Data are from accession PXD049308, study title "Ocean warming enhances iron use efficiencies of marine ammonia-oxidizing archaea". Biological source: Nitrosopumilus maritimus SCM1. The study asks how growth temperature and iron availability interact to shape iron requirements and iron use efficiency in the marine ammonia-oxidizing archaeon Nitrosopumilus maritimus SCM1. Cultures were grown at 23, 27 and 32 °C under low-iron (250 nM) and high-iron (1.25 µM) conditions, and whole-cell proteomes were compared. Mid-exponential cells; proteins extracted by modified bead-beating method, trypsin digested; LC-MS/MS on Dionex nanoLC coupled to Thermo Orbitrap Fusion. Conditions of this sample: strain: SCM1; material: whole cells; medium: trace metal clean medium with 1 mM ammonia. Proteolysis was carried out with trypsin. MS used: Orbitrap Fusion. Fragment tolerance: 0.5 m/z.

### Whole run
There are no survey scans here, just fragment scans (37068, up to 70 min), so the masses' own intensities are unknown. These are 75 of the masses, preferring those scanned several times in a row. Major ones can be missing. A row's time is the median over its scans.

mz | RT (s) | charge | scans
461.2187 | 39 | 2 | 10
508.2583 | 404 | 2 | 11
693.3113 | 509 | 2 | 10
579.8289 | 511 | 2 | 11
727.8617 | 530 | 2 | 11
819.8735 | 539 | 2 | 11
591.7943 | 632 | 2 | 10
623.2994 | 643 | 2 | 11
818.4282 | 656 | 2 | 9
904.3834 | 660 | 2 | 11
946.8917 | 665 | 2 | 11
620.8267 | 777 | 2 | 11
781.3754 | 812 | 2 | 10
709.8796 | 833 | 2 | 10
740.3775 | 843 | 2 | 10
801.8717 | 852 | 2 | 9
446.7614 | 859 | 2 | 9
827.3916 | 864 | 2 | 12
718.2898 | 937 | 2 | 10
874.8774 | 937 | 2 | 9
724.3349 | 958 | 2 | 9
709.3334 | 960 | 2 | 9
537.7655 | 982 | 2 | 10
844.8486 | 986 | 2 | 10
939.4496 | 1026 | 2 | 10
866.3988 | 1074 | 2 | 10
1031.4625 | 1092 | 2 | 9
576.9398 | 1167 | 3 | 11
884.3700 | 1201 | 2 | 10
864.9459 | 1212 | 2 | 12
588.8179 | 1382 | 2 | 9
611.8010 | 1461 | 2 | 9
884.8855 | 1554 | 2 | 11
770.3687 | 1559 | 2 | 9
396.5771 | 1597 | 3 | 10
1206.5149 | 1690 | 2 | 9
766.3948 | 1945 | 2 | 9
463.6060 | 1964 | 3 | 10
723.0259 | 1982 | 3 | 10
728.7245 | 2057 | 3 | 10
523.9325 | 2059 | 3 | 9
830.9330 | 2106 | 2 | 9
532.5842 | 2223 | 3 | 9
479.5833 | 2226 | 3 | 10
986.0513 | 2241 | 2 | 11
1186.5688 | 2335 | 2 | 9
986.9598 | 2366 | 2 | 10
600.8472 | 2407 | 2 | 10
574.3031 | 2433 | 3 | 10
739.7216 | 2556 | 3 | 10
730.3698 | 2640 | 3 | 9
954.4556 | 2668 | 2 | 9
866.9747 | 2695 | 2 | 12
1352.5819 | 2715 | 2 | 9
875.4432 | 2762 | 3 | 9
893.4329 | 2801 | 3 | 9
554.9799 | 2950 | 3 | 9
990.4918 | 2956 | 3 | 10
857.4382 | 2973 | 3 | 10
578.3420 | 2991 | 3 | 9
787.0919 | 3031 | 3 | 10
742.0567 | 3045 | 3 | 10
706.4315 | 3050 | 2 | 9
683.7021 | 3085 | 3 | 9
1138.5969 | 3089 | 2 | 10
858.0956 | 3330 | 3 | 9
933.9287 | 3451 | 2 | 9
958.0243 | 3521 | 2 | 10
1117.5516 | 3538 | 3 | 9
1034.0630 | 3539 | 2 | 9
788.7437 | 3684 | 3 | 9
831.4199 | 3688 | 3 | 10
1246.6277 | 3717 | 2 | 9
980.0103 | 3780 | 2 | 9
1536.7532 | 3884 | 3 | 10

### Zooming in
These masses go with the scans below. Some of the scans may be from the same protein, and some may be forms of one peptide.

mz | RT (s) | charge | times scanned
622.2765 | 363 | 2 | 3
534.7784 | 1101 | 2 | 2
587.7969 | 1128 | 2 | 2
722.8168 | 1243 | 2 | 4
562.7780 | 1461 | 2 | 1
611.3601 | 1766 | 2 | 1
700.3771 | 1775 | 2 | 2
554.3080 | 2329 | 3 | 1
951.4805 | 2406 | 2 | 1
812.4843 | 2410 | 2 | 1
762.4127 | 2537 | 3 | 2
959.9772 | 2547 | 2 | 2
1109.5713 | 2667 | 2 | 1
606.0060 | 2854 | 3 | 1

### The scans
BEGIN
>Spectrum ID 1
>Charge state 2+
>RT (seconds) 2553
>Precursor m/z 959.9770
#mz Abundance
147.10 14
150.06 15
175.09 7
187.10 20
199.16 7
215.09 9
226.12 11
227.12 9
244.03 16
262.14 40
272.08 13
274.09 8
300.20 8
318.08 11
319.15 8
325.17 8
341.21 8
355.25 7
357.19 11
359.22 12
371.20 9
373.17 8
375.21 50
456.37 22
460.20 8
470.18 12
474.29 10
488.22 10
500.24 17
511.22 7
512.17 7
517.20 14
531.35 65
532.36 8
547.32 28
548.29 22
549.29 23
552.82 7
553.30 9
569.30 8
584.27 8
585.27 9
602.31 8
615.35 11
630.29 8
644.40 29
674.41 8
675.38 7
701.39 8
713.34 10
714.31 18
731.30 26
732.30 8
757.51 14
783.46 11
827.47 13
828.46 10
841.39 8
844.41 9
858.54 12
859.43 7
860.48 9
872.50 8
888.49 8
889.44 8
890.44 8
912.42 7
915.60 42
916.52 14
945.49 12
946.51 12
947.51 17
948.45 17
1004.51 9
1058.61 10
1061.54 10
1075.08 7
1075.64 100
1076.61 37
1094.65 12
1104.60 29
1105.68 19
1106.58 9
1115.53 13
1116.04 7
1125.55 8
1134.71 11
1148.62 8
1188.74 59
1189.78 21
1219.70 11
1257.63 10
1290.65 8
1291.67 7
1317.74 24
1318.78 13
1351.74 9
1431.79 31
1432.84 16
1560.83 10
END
Best candidate: DVGSENEIC[+57.0215]GTLIGVIDK, confident, 99%
Source protein: isopentenyl-diphosphate Delta-isomerase (Nmar_0313, A9A425)
Fragment annotation: 147.10 y1; 187.10 a2; 215.09 b2; 262.14 y2; 272.08 b3; 341.21 b4-H2O; 359.22 b4; 375.21 y3; 460.20 a5; 470.18 b5-H2O; 474.29 y4; 488.22 b5; 531.35 y5; 532.36 y5 isotope; 584.27 b6-H2O; 585.27 b6-NH3; 602.31 b6; 644.40 y6; 713.34 b7-H2O; 714.31 b7-NH3; 731.30 b7; 732.30 b7 isotope; 757.51 y7; 827.47 b8-NH3; 844.41 b8; 858.54 y8; 859.43 y8 isotope; 915.60 y9; 916.52 y9 isotope; 1004.51 b9; 1058.61 y10-NH3; 1061.54 b10; 1075.64 y10; 1076.61 y10 isotope; 1188.74 y11; 1189.78 y11 isotope; 1257.63 b12-H2O; 1317.74 y12; 1318.78 y12 isotope; 1431.79 y13; 1432.84 y13 isotope; 1560.83 y14

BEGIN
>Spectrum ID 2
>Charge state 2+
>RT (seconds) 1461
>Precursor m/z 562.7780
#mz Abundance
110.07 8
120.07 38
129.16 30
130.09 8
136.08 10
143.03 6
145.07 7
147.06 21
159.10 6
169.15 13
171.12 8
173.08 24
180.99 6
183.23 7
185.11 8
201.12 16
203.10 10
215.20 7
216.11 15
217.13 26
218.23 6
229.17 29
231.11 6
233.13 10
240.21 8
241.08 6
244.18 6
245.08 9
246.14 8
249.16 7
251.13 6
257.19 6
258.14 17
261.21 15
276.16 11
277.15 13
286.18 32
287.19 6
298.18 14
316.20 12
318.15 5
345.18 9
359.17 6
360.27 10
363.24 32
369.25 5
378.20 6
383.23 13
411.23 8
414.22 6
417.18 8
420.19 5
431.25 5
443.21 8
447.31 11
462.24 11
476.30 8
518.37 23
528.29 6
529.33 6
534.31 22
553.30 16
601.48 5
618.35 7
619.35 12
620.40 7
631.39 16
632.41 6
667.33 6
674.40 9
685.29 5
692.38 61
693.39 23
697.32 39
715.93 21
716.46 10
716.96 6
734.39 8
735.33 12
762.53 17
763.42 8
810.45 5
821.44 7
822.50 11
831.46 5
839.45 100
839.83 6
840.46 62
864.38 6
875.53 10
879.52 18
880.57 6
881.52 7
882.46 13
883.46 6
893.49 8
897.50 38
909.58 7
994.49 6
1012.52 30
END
Best candidate: DGLFETVSEK, confident, 99%
Source protein: CDP-glycerol:poly(Glycerophosphate) glycerophosphotransferase (Nmar_0664, A9A3D1)
Fragment annotation: 120.07 Imm-F; 129.16 y1-H2O; 145.07 a2; 147.06 y1; 173.08 b2; 258.14 a3 or y2-H2O; 276.16 y2; 286.18 b3; 345.18 y3-H2O; 363.24 y3; 462.24 y4; 534.31 a5; 674.40 y6-H2O; 692.38 y6; 693.39 y6 isotope; 734.39 a7; 762.53 b7; 763.42 b7 isotope; 831.46 b8-H2O; 839.45 y7

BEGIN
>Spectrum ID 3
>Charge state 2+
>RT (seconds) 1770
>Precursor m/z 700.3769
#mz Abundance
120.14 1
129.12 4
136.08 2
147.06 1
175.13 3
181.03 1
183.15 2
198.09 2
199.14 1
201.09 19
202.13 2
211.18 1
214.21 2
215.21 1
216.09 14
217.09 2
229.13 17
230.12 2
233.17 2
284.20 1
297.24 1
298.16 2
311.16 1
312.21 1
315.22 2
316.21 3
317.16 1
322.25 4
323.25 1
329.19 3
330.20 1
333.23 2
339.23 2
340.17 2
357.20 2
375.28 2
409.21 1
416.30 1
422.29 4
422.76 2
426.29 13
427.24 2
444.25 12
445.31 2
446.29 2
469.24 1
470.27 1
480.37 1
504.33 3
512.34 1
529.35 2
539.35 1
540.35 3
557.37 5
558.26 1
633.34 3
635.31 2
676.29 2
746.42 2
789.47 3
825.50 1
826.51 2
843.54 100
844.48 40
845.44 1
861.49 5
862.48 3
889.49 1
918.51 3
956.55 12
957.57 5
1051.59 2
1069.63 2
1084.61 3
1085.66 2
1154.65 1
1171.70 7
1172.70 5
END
Best candidate: DISQIPIEESIR, confident, 99%
Source protein: CDP-glycerol:poly(Glycerophosphate) glycerophosphotransferase (Nmar_0664, A9A3D1)
Fragment annotation: 175.13 y1; 201.09 a2; 229.13 b2; 298.16 b3-H2O; 316.21 b3; 375.28 y3; 422.29 y7++; 426.29 b4-H2O; 444.25 b4; 445.31 b4 isotope; 504.33 y4; 529.35 a5; 540.35 b5-NH3; 557.37 b5; 558.26 b5 isotope; 633.34 y5; 746.42 y6; 826.51 y7-NH3; 843.54 y7; 844.48 y7 isotope; 956.55 y8; 957.57 y8 isotope; 1171.70 y10; 1172.70 y10 isotope

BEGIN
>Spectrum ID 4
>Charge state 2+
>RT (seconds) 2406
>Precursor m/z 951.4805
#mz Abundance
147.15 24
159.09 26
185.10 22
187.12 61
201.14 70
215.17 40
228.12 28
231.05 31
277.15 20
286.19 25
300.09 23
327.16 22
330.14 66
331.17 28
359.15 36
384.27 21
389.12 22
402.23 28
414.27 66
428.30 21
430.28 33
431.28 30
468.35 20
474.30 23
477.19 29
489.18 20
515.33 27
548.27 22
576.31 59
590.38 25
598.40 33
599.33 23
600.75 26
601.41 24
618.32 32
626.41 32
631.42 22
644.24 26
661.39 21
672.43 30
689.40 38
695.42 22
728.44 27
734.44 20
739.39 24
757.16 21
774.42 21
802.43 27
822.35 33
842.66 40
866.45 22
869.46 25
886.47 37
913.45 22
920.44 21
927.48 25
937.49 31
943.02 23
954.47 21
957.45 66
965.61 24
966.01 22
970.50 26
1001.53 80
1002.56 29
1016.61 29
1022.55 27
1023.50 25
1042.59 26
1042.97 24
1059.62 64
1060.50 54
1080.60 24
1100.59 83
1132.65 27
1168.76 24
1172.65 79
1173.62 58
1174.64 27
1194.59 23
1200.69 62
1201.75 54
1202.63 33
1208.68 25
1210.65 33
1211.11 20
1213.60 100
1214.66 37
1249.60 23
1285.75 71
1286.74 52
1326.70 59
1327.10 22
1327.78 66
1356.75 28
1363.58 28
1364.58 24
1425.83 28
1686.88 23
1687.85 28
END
Best candidate: AEEFVILVDENDNPIGK, confident, 99%
Source protein: isopentenyl-diphosphate Delta-isomerase (Nmar_0313, A9A425)
Fragment annotation: 147.15 y1; 201.14 b2; 330.14 b3; 414.27 y4; 477.19 b4; 548.27 a5; 576.31 b5; 661.39 a6; 689.40 b6; 739.39 y7-H2O; 774.42 a7; 802.43 b7; 869.46 y8-NH3; 886.47 y8; 1001.53 y9; 1002.56 y9 isotope; 1016.61 b9; 1100.59 y10; 1213.60 y11; 1214.66 y11 isotope; 1326.70 y12; 1356.75 b12-H2O; 1425.83 y13

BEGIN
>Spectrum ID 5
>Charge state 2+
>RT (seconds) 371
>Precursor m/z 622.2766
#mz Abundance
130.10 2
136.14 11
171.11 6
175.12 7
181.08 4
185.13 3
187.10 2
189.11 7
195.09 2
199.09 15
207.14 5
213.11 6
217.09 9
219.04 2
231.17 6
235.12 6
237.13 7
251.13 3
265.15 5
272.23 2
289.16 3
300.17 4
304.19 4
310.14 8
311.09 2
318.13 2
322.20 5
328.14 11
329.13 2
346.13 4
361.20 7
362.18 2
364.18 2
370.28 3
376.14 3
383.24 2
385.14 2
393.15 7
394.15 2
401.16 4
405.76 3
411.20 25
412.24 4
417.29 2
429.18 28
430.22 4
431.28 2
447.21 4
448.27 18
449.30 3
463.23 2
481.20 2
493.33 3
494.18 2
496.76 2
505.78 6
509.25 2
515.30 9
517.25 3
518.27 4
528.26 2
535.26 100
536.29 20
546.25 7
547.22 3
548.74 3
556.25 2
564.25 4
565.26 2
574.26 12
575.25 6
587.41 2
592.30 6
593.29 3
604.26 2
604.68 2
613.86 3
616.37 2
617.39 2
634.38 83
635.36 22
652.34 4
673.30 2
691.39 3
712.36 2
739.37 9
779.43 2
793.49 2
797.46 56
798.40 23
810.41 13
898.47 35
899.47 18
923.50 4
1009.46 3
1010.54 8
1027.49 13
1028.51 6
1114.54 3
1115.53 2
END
Best candidate: ESETYVSSGER, confident, 99%
Source protein: isopentenyl-diphosphate Delta-isomerase (Nmar_0313, A9A425)
Fragment annotation: 136.14 Imm-Y; 175.12 y1; 189.11 a2; 199.09 b2-H2O; 217.09 b2; 304.19 y2; 318.13 a3; 328.14 b3-H2O; 346.13 b3; 361.20 y3; 362.18 y3 isotope; 429.18 b4-H2O; 447.21 b4; 448.27 y4; 449.30 y4 isotope; 517.25 y5-H2O; 518.27 y5-NH3; 535.26 y5; 536.29 y5 isotope; 592.30 b5-H2O; 593.29 b5-H2O isotope; 616.37 y6-H2O; 617.39 y6-NH3; 634.38 y6; 635.36 y6 isotope; 691.39 b6-H2O; 797.46 y7; 798.40 y7 isotope; 898.47 y8; 899.47 y8 isotope; 1009.46 y9-H2O; 1010.54 y9-NH3; 1027.49 y9; 1028.51 y9 isotope; 1114.54 y10; 1115.53 y10 isotope

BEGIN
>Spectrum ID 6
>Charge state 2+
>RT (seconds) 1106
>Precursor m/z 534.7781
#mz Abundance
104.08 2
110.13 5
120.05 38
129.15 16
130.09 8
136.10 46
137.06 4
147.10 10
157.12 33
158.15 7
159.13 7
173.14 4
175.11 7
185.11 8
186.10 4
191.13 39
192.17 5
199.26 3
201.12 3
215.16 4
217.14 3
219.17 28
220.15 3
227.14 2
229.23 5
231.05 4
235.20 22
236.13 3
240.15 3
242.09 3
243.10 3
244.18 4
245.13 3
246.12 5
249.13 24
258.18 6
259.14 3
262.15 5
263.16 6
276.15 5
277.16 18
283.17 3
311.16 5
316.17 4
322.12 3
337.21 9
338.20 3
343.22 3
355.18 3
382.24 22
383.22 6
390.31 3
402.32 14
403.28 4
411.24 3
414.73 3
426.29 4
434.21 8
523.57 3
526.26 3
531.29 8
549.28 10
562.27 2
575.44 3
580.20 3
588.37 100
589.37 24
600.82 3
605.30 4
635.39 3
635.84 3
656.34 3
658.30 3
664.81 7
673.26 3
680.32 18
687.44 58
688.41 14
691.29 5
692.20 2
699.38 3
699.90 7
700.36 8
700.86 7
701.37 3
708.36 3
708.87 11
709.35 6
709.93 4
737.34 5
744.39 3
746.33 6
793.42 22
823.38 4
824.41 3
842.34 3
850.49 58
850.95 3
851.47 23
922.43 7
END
Best candidate: AFYVGEGVAR, confident, 99%
Source protein: CDP-glycerol:poly(Glycerophosphate) glycerophosphotransferase (Nmar_0664, A9A3D1)
Fragment annotation: 120.05 Imm-F; 136.10 Imm-Y; 157.12 y1-H2O; 175.11 y1; 191.13 a2; 201.12 b2-H2O; 219.17 b2; 229.23 y2-NH3; 246.12 y2; 382.24 b3; 383.22 b3 isotope; 402.32 y4; 403.28 y4 isotope; 531.29 y5; 588.37 y6; 589.37 y6 isotope; 687.44 y7; 688.41 y7 isotope; 823.38 b8; 850.49 y8

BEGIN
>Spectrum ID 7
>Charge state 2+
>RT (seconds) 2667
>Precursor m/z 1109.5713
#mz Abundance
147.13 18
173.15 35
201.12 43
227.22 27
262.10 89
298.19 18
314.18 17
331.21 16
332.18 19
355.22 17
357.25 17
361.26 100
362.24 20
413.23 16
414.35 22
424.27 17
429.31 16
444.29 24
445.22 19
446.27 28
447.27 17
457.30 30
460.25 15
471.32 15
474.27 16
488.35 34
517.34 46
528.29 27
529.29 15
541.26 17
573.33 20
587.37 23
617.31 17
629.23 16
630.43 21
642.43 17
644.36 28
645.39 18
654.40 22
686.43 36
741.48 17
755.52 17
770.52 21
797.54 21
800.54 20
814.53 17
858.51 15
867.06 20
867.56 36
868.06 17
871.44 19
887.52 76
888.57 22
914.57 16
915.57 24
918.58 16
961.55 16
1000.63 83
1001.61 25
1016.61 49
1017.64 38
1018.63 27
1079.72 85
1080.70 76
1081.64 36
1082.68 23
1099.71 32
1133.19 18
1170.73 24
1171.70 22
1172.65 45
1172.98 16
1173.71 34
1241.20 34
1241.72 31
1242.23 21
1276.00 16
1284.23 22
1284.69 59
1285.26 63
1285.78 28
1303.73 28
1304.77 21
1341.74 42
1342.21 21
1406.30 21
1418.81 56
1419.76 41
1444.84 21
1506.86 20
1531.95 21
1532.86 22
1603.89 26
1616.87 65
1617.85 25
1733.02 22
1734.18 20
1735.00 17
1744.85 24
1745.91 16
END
Best candidate: FNVIQGDC[+57.0215]NAVISNVVNNIK, confident, 99%
Source protein: Three-Cys-motif partner protein TcmP (Nmar_1159, A9A5Q0)
Fragment annotation: 147.13 y1; 262.10 b2; 357.25 y3-NH3; 361.26 b3; 362.24 b3 isotope; 446.27 a4; 457.30 b4-NH3; 471.32 y4-NH3; 474.27 b4; 488.35 y4; 587.37 y5; 642.43 b6-NH3; 686.43 y6; 800.54 y7; 887.52 y8; 888.57 y8 isotope; 1000.63 y9; 1001.61 y9 isotope; 1099.71 y10; 1170.73 y11; 1171.70 y11 isotope; 1284.69 y12; 1303.73 a12; 1418.81 b13; 1419.76 b13 isotope; 1444.84 y13; 1603.89 a15; 1616.87 y15; 1617.85 y15 isotope; 1744.85 y16; 1745.91 y16 isotope

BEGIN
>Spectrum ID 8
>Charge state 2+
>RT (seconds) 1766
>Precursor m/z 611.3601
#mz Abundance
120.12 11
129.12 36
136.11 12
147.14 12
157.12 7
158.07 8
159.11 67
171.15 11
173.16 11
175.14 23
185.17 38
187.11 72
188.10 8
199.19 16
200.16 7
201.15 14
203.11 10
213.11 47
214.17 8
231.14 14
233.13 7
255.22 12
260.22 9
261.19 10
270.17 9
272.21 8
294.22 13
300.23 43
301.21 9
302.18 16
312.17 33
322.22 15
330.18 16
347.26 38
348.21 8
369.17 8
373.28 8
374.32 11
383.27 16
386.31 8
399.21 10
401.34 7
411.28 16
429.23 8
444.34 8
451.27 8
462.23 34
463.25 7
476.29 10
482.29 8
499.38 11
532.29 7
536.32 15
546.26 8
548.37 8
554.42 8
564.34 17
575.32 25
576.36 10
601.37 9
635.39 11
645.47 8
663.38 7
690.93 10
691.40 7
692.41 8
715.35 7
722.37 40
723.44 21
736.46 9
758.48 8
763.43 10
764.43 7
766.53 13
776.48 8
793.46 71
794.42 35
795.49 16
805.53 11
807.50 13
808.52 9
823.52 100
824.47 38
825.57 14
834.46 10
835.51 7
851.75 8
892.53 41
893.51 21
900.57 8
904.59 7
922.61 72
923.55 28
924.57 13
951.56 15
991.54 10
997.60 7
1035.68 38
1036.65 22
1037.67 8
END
Best candidate: SVIVGTEYIIK, confident, 99%
Source protein: CDP-glycerol:poly(Glycerophosphate) glycerophosphotransferase (Nmar_0664, A9A3D1)
Fragment annotation: 129.12 y1-H2O; 136.11 Imm-Y; 147.14 y1; 159.11 a2; 187.11 b2; 260.22 y2; 272.21 a3; 300.23 b3; 373.28 y3; 399.21 b4; 462.23 y8++; 536.32 y4; 766.53 y6; 805.53 y7-H2O; 823.52 y7; 824.47 y7 isotope; 904.59 y8-H2O; 922.61 y8; 923.55 y8 isotope; 1035.68 y9; 1036.65 y9 isotope

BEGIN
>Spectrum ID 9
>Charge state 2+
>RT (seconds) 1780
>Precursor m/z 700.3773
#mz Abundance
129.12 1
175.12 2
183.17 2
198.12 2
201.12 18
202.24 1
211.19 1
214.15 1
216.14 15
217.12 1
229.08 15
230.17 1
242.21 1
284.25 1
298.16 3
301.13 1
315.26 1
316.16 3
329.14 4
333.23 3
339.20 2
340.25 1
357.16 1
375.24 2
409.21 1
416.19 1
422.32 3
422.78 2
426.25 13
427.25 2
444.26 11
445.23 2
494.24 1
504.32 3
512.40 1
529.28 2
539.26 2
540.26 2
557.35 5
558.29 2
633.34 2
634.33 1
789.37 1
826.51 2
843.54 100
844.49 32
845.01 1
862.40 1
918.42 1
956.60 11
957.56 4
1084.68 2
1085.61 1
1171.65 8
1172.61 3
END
The same precursor as scan 3 and at about the same time. Shared peaks include that scan's b4, b5, y4, y5, y7, y7++, y8 and y10.
Best candidate: DISQIPIEESIR, confident, 99%
Source protein: CDP-glycerol:poly(Glycerophosphate) glycerophosphotransferase (Nmar_0664, A9A3D1)
Fragment annotation: 201.12 a2; 229.08 b2; 298.16 b3-H2O; 316.16 b3; 422.32 y7++; 426.25 b4-H2O; 444.26 b4; 445.23 b4 isotope; 504.32 y4; 557.35 b5; 558.29 b5 isotope; 633.34 y5; 843.54 y7; 844.49 y7 isotope; 956.60 y8; 957.56 y8 isotope; 1171.65 y10; 1172.61 y10 isotope

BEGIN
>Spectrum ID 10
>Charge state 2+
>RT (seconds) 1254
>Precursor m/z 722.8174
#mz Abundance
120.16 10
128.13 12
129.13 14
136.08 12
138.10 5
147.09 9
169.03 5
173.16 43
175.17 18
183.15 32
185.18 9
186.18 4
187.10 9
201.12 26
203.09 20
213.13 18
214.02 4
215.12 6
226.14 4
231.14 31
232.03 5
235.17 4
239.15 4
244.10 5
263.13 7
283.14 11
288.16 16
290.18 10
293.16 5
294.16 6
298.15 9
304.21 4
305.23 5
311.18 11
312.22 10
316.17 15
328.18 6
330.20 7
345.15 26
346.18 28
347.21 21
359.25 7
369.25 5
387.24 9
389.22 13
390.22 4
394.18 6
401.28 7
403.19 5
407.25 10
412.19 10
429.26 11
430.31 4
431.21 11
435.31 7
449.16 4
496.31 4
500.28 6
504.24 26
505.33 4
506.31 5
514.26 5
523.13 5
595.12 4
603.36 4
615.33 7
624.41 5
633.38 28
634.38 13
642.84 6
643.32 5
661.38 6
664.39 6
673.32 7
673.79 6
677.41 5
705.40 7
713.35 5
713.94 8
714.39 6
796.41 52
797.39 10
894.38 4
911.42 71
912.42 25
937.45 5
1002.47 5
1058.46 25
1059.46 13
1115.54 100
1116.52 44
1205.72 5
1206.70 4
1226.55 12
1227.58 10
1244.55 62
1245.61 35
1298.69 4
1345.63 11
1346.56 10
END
Best candidate: VTEGFDYEDVDR, confident, 99%
Source protein: Uncharacterized protein (Nmar_0187, A9A1W2)
Fragment annotation: 120.16 Imm-F; 136.08 Imm-Y; 173.16 a2; 175.17 y1; 183.15 b2-H2O; 201.12 b2; 290.18 y2; 330.20 b3; 359.25 a4; 369.25 b4-H2O; 387.24 b4; 389.22 y3; 390.22 y3 isotope; 504.24 y4; 505.33 y4 isotope; 506.31 a5; 615.33 y5-H2O; 633.38 y5; 634.38 y5 isotope; 673.32 y11++; 713.94 parent-H2O++; 796.41 y6; 797.39 y6 isotope; 894.38 y7-NH3; 911.42 y7; 912.42 y7 isotope; 1058.46 y8; 1059.46 y8 isotope; 1115.54 y9; 1116.52 y9 isotope; 1226.55 y10-H2O; 1227.58 y10-H2O isotope; 1244.55 y10; 1245.61 y10 isotope; 1345.63 y11; 1346.56 y11 isotope

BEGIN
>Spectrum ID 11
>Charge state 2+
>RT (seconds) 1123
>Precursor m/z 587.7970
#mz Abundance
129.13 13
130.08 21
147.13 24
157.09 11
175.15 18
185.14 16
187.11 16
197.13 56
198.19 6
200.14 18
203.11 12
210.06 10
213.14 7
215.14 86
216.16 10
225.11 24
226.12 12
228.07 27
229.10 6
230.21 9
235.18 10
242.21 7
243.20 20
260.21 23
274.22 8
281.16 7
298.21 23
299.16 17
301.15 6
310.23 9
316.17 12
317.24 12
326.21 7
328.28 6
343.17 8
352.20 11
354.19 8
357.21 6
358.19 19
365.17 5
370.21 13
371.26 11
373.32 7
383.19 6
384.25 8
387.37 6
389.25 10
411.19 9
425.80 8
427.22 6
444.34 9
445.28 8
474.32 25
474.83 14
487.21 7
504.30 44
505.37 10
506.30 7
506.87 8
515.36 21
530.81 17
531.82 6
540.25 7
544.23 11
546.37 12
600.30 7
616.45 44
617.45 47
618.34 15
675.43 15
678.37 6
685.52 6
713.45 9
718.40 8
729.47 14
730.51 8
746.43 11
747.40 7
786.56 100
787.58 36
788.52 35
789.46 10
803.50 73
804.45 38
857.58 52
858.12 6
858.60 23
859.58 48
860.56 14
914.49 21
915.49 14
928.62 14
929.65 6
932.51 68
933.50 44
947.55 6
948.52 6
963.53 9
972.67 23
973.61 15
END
Best candidate: EIEGEIDEIK, confident, 99%
Source protein: isopentenyl-diphosphate Delta-isomerase (Nmar_0313, A9A425)
Fragment annotation: 129.13 y1-H2O; 147.13 y1; 215.14 a2; 225.11 b2-H2O; 242.21 y2-H2O; 243.20 b2; 260.21 y2; 354.19 b3-H2O; 389.25 y3; 411.19 b4-H2O; 487.21 y4-NH3; 504.30 y4; 505.37 y4 isotope; 540.25 b5-H2O; 600.30 y5-NH3; 617.45 y5; 618.34 y5 isotope; 746.43 y6; 803.50 y7; 804.45 y7 isotope; 914.49 y8-H2O; 932.51 y8; 933.50 y8 isotope

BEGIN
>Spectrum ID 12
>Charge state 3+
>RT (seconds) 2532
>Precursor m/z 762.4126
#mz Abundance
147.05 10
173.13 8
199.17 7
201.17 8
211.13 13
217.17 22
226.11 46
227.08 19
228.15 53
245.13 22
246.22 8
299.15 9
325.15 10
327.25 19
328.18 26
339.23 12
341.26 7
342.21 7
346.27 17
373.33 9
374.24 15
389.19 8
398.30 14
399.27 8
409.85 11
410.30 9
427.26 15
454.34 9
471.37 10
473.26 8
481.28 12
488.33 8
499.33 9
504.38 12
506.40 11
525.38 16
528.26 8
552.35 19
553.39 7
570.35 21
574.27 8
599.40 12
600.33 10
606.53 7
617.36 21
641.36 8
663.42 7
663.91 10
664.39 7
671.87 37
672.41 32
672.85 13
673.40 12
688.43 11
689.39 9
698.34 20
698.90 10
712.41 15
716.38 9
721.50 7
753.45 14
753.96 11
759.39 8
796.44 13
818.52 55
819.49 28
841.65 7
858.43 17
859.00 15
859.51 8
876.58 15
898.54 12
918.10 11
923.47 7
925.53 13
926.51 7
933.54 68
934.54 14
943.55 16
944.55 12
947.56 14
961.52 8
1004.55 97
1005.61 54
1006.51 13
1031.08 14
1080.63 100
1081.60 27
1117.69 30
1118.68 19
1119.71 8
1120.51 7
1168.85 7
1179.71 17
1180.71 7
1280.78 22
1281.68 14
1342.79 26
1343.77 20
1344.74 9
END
Best candidate: VQVATAPEFPQIGEPSQFLVK, confident, 99%
Source protein: Uncharacterized protein (Nmar_0187, A9A1W2)
Fragment annotation: 147.05 y1; 211.13 b2-NH3; 228.15 b2; 246.22 y2; 299.15 a3; 327.25 b3; 341.26 y3-H2O; 342.21 y3-NH3; 398.30 b4; 409.85 y7++; 471.37 a5; 481.28 b5-H2O; 488.33 y4-H2O; 499.33 b5; 506.40 y4; 552.35 b6-H2O; 570.35 b6; 617.36 y5-NH3; 641.36 b12++; 671.87 y12++; 721.50 y6; 796.44 b8; 818.52 y7; 819.49 y7 isotope; 858.43 y15++; 925.53 b9-H2O; 943.55 b9; 947.56 y8; 1004.55 y9; 1005.61 y9 isotope; 1117.69 y10; 1118.68 y10 isotope; 1342.79 y12; 1343.77 y12 isotope

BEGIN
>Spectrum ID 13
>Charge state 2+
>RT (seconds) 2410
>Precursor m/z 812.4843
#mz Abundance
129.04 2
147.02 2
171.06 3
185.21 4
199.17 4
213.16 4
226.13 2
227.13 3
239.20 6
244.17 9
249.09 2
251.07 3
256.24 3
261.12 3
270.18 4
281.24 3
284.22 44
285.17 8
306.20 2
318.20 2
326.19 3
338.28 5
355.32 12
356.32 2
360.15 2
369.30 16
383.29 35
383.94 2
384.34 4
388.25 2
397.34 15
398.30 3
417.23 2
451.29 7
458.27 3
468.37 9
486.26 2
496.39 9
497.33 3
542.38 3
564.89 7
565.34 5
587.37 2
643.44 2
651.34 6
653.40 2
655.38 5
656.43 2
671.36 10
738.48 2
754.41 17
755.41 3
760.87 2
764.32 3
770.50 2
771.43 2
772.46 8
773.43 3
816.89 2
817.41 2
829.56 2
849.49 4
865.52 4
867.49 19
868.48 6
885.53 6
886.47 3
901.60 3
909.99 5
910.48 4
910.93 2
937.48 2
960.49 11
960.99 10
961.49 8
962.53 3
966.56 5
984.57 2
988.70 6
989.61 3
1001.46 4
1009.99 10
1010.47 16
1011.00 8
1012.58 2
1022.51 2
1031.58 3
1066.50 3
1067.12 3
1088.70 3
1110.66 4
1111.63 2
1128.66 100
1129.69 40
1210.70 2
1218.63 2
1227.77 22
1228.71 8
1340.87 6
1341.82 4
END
Best candidate: IGIIVPTTELETIPK, confident, 99%
Source protein: CDP-glycerol:poly(Glycerophosphate) glycerophosphotransferase (Nmar_0664, A9A3D1)
Fragment annotation: 171.06 b2; 227.13 y2-NH3; 244.17 y2; 256.24 a3; 284.22 b3; 369.30 a4; 397.34 b4; 398.30 b4 isotope; 458.27 y4; 468.37 a5; 496.39 b5; 497.33 b5 isotope; 564.89 y10++; 587.37 y5; 671.36 y12++; 1031.58 y9; 1110.66 y10-H2O; 1128.66 y10; 1129.69 y10 isotope; 1210.70 y11-NH3; 1227.77 y11; 1228.71 y11 isotope; 1340.87 y12; 1341.82 y12 isotope

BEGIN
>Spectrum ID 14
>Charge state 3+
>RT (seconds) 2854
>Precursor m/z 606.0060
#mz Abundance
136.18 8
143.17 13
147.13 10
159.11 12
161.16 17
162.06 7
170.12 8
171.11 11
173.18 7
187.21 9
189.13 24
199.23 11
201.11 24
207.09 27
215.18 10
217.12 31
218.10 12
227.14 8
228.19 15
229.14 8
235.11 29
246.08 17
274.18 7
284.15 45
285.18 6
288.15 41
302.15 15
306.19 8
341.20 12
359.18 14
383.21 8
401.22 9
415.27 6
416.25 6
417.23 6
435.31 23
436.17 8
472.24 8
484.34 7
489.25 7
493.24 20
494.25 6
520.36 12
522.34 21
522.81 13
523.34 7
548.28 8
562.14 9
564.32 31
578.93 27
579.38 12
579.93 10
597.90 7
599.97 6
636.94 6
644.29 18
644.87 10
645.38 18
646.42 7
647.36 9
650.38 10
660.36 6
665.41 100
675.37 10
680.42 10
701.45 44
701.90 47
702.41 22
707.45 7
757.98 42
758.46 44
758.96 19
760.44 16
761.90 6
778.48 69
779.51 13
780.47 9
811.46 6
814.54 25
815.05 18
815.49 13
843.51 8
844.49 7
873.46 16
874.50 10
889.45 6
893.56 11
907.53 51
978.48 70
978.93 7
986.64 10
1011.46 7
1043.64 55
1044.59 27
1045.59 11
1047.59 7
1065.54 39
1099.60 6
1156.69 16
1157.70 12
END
Best candidate: STLLNMIGLLDRPTSGK, confident, 99%
Source protein: ABC transporter related (Nmar_1713, A9A2T2)
Fragment annotation: 147.13 y1; 161.16 a2; 171.11 b2-H2O; 187.21 y2-NH3; 189.13 b2; 284.15 b3-H2O; 302.15 b3; 415.27 b4; 489.25 y5; 522.34 y10++; 578.93 y11++; 644.29 y12++; 660.36 b6; 701.45 y13++; 757.98 y14++; 760.44 y7; 814.54 y15++; 873.46 y8; 874.50 y8 isotope; 986.64 y9; 1043.64 y10; 1044.59 y10 isotope; 1156.69 y11; 1157.70 y11 isotope

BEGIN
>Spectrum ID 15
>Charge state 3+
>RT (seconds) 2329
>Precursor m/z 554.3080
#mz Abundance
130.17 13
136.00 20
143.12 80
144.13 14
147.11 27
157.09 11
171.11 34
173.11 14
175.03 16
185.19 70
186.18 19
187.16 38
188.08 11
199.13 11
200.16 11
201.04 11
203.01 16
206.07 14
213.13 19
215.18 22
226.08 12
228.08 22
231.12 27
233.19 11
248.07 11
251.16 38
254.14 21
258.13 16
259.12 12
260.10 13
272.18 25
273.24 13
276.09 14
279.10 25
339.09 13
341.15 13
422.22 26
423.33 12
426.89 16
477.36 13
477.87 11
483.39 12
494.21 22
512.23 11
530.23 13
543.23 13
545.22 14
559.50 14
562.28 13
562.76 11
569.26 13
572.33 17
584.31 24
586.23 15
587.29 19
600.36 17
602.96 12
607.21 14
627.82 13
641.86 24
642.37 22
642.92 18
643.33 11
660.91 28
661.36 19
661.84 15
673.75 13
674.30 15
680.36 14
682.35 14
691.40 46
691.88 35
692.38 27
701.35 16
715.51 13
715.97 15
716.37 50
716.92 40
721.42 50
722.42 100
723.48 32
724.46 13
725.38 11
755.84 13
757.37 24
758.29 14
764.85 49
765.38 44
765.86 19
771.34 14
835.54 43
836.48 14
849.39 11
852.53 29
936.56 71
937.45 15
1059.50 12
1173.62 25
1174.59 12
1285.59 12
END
Best candidate: LVQFGYTHLDNLLK, confident, 99%
Source protein: CDP-glycerol:poly(Glycerophosphate) glycerophosphotransferase (Nmar_0664, A9A3D1)
Fragment annotation: 136.00 Imm-Y; 147.11 y1; 171.11 b3++; 185.19 a2; 187.16 y3++; 213.13 b2; 260.10 y2; 341.15 b3; 426.89 y7++; 477.36 y8++; 530.23 b9++; 545.22 b5; 584.31 y5-H2O; 587.29 y10++; 660.91 y11++; 691.40 b6-NH3; 701.35 b12++; 715.51 y6; 852.53 y7; 1059.50 b9; 1173.62 y10

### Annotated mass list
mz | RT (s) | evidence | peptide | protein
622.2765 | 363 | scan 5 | ESETYVSSGER | isopentenyl-diphosphate Delta-isomerase (A9A425)
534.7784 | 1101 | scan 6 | AFYVGEGVAR | CDP-glycerol:poly(Glycerophosphate) glycerophosphotransferase (A9A3D1)
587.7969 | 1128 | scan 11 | EIEGEIDEIK | isopentenyl-diphosphate Delta-isomerase (A9A425)
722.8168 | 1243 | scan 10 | VTEGFDYEDVDR | Uncharacterized protein (A9A1W2)
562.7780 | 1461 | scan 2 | DGLFETVSEK | CDP-glycerol:poly(Glycerophosphate) glycerophosphotransferase (A9A3D1)
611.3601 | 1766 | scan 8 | SVIVGTEYIIK | CDP-glycerol:poly(Glycerophosphate) glycerophosphotransferase (A9A3D1)
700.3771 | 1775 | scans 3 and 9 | DISQIPIEESIR | CDP-glycerol:poly(Glycerophosphate) glycerophosphotransferase (A9A3D1)
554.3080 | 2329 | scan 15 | LVQFGYTHLDNLLK | CDP-glycerol:poly(Glycerophosphate) glycerophosphotransferase (A9A3D1)
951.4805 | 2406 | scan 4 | AEEFVILVDENDNPIGK | isopentenyl-diphosphate Delta-isomerase (A9A425)
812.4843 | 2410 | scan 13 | IGIIVPTTELETIPK | CDP-glycerol:poly(Glycerophosphate) glycerophosphotransferase (A9A3D1)
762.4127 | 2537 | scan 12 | VQVATAPEFPQIGEPSQFLVK | Uncharacterized protein (A9A1W2)
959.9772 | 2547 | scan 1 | DVGSENEIC[+57.0215]GTLIGVIDK | isopentenyl-diphosphate Delta-isomerase (A9A425)
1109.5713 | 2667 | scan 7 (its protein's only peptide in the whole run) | FNVIQGDC[+57.0215]NAVISNVVNNIK | Three-Cys-motif partner protein TcmP (A9A5Q0) (rests on one peptide)
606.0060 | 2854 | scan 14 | STLLNMIGLLDRPTSGK | ABC transporter related (A9A2T2)

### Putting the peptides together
- Scans 1, 4, 5 and 11: 4 peptides of isopentenyl-diphosphate Delta-isomerase (Nmar_0313, A9A425). These scans cover residues 2-18, 72-82, 108-125 and 131-140 of its 216 residues.
- Scans 2, 3, 6, 8, 9, 13 and 15: 6 peptides of CDP-glycerol:poly(Glycerophosphate) glycerophosphotransferase (Nmar_0664, A9A3D1). These scans cover residues 74-83, 167-180, 207-216, 310-321, 324-338 and 368-378 of its 383 residues.
- Scans 10 and 12: 2 peptides of Uncharacterized protein (Nmar_0187, A9A1W2). These scans cover residues 42-74 of its 174 residues.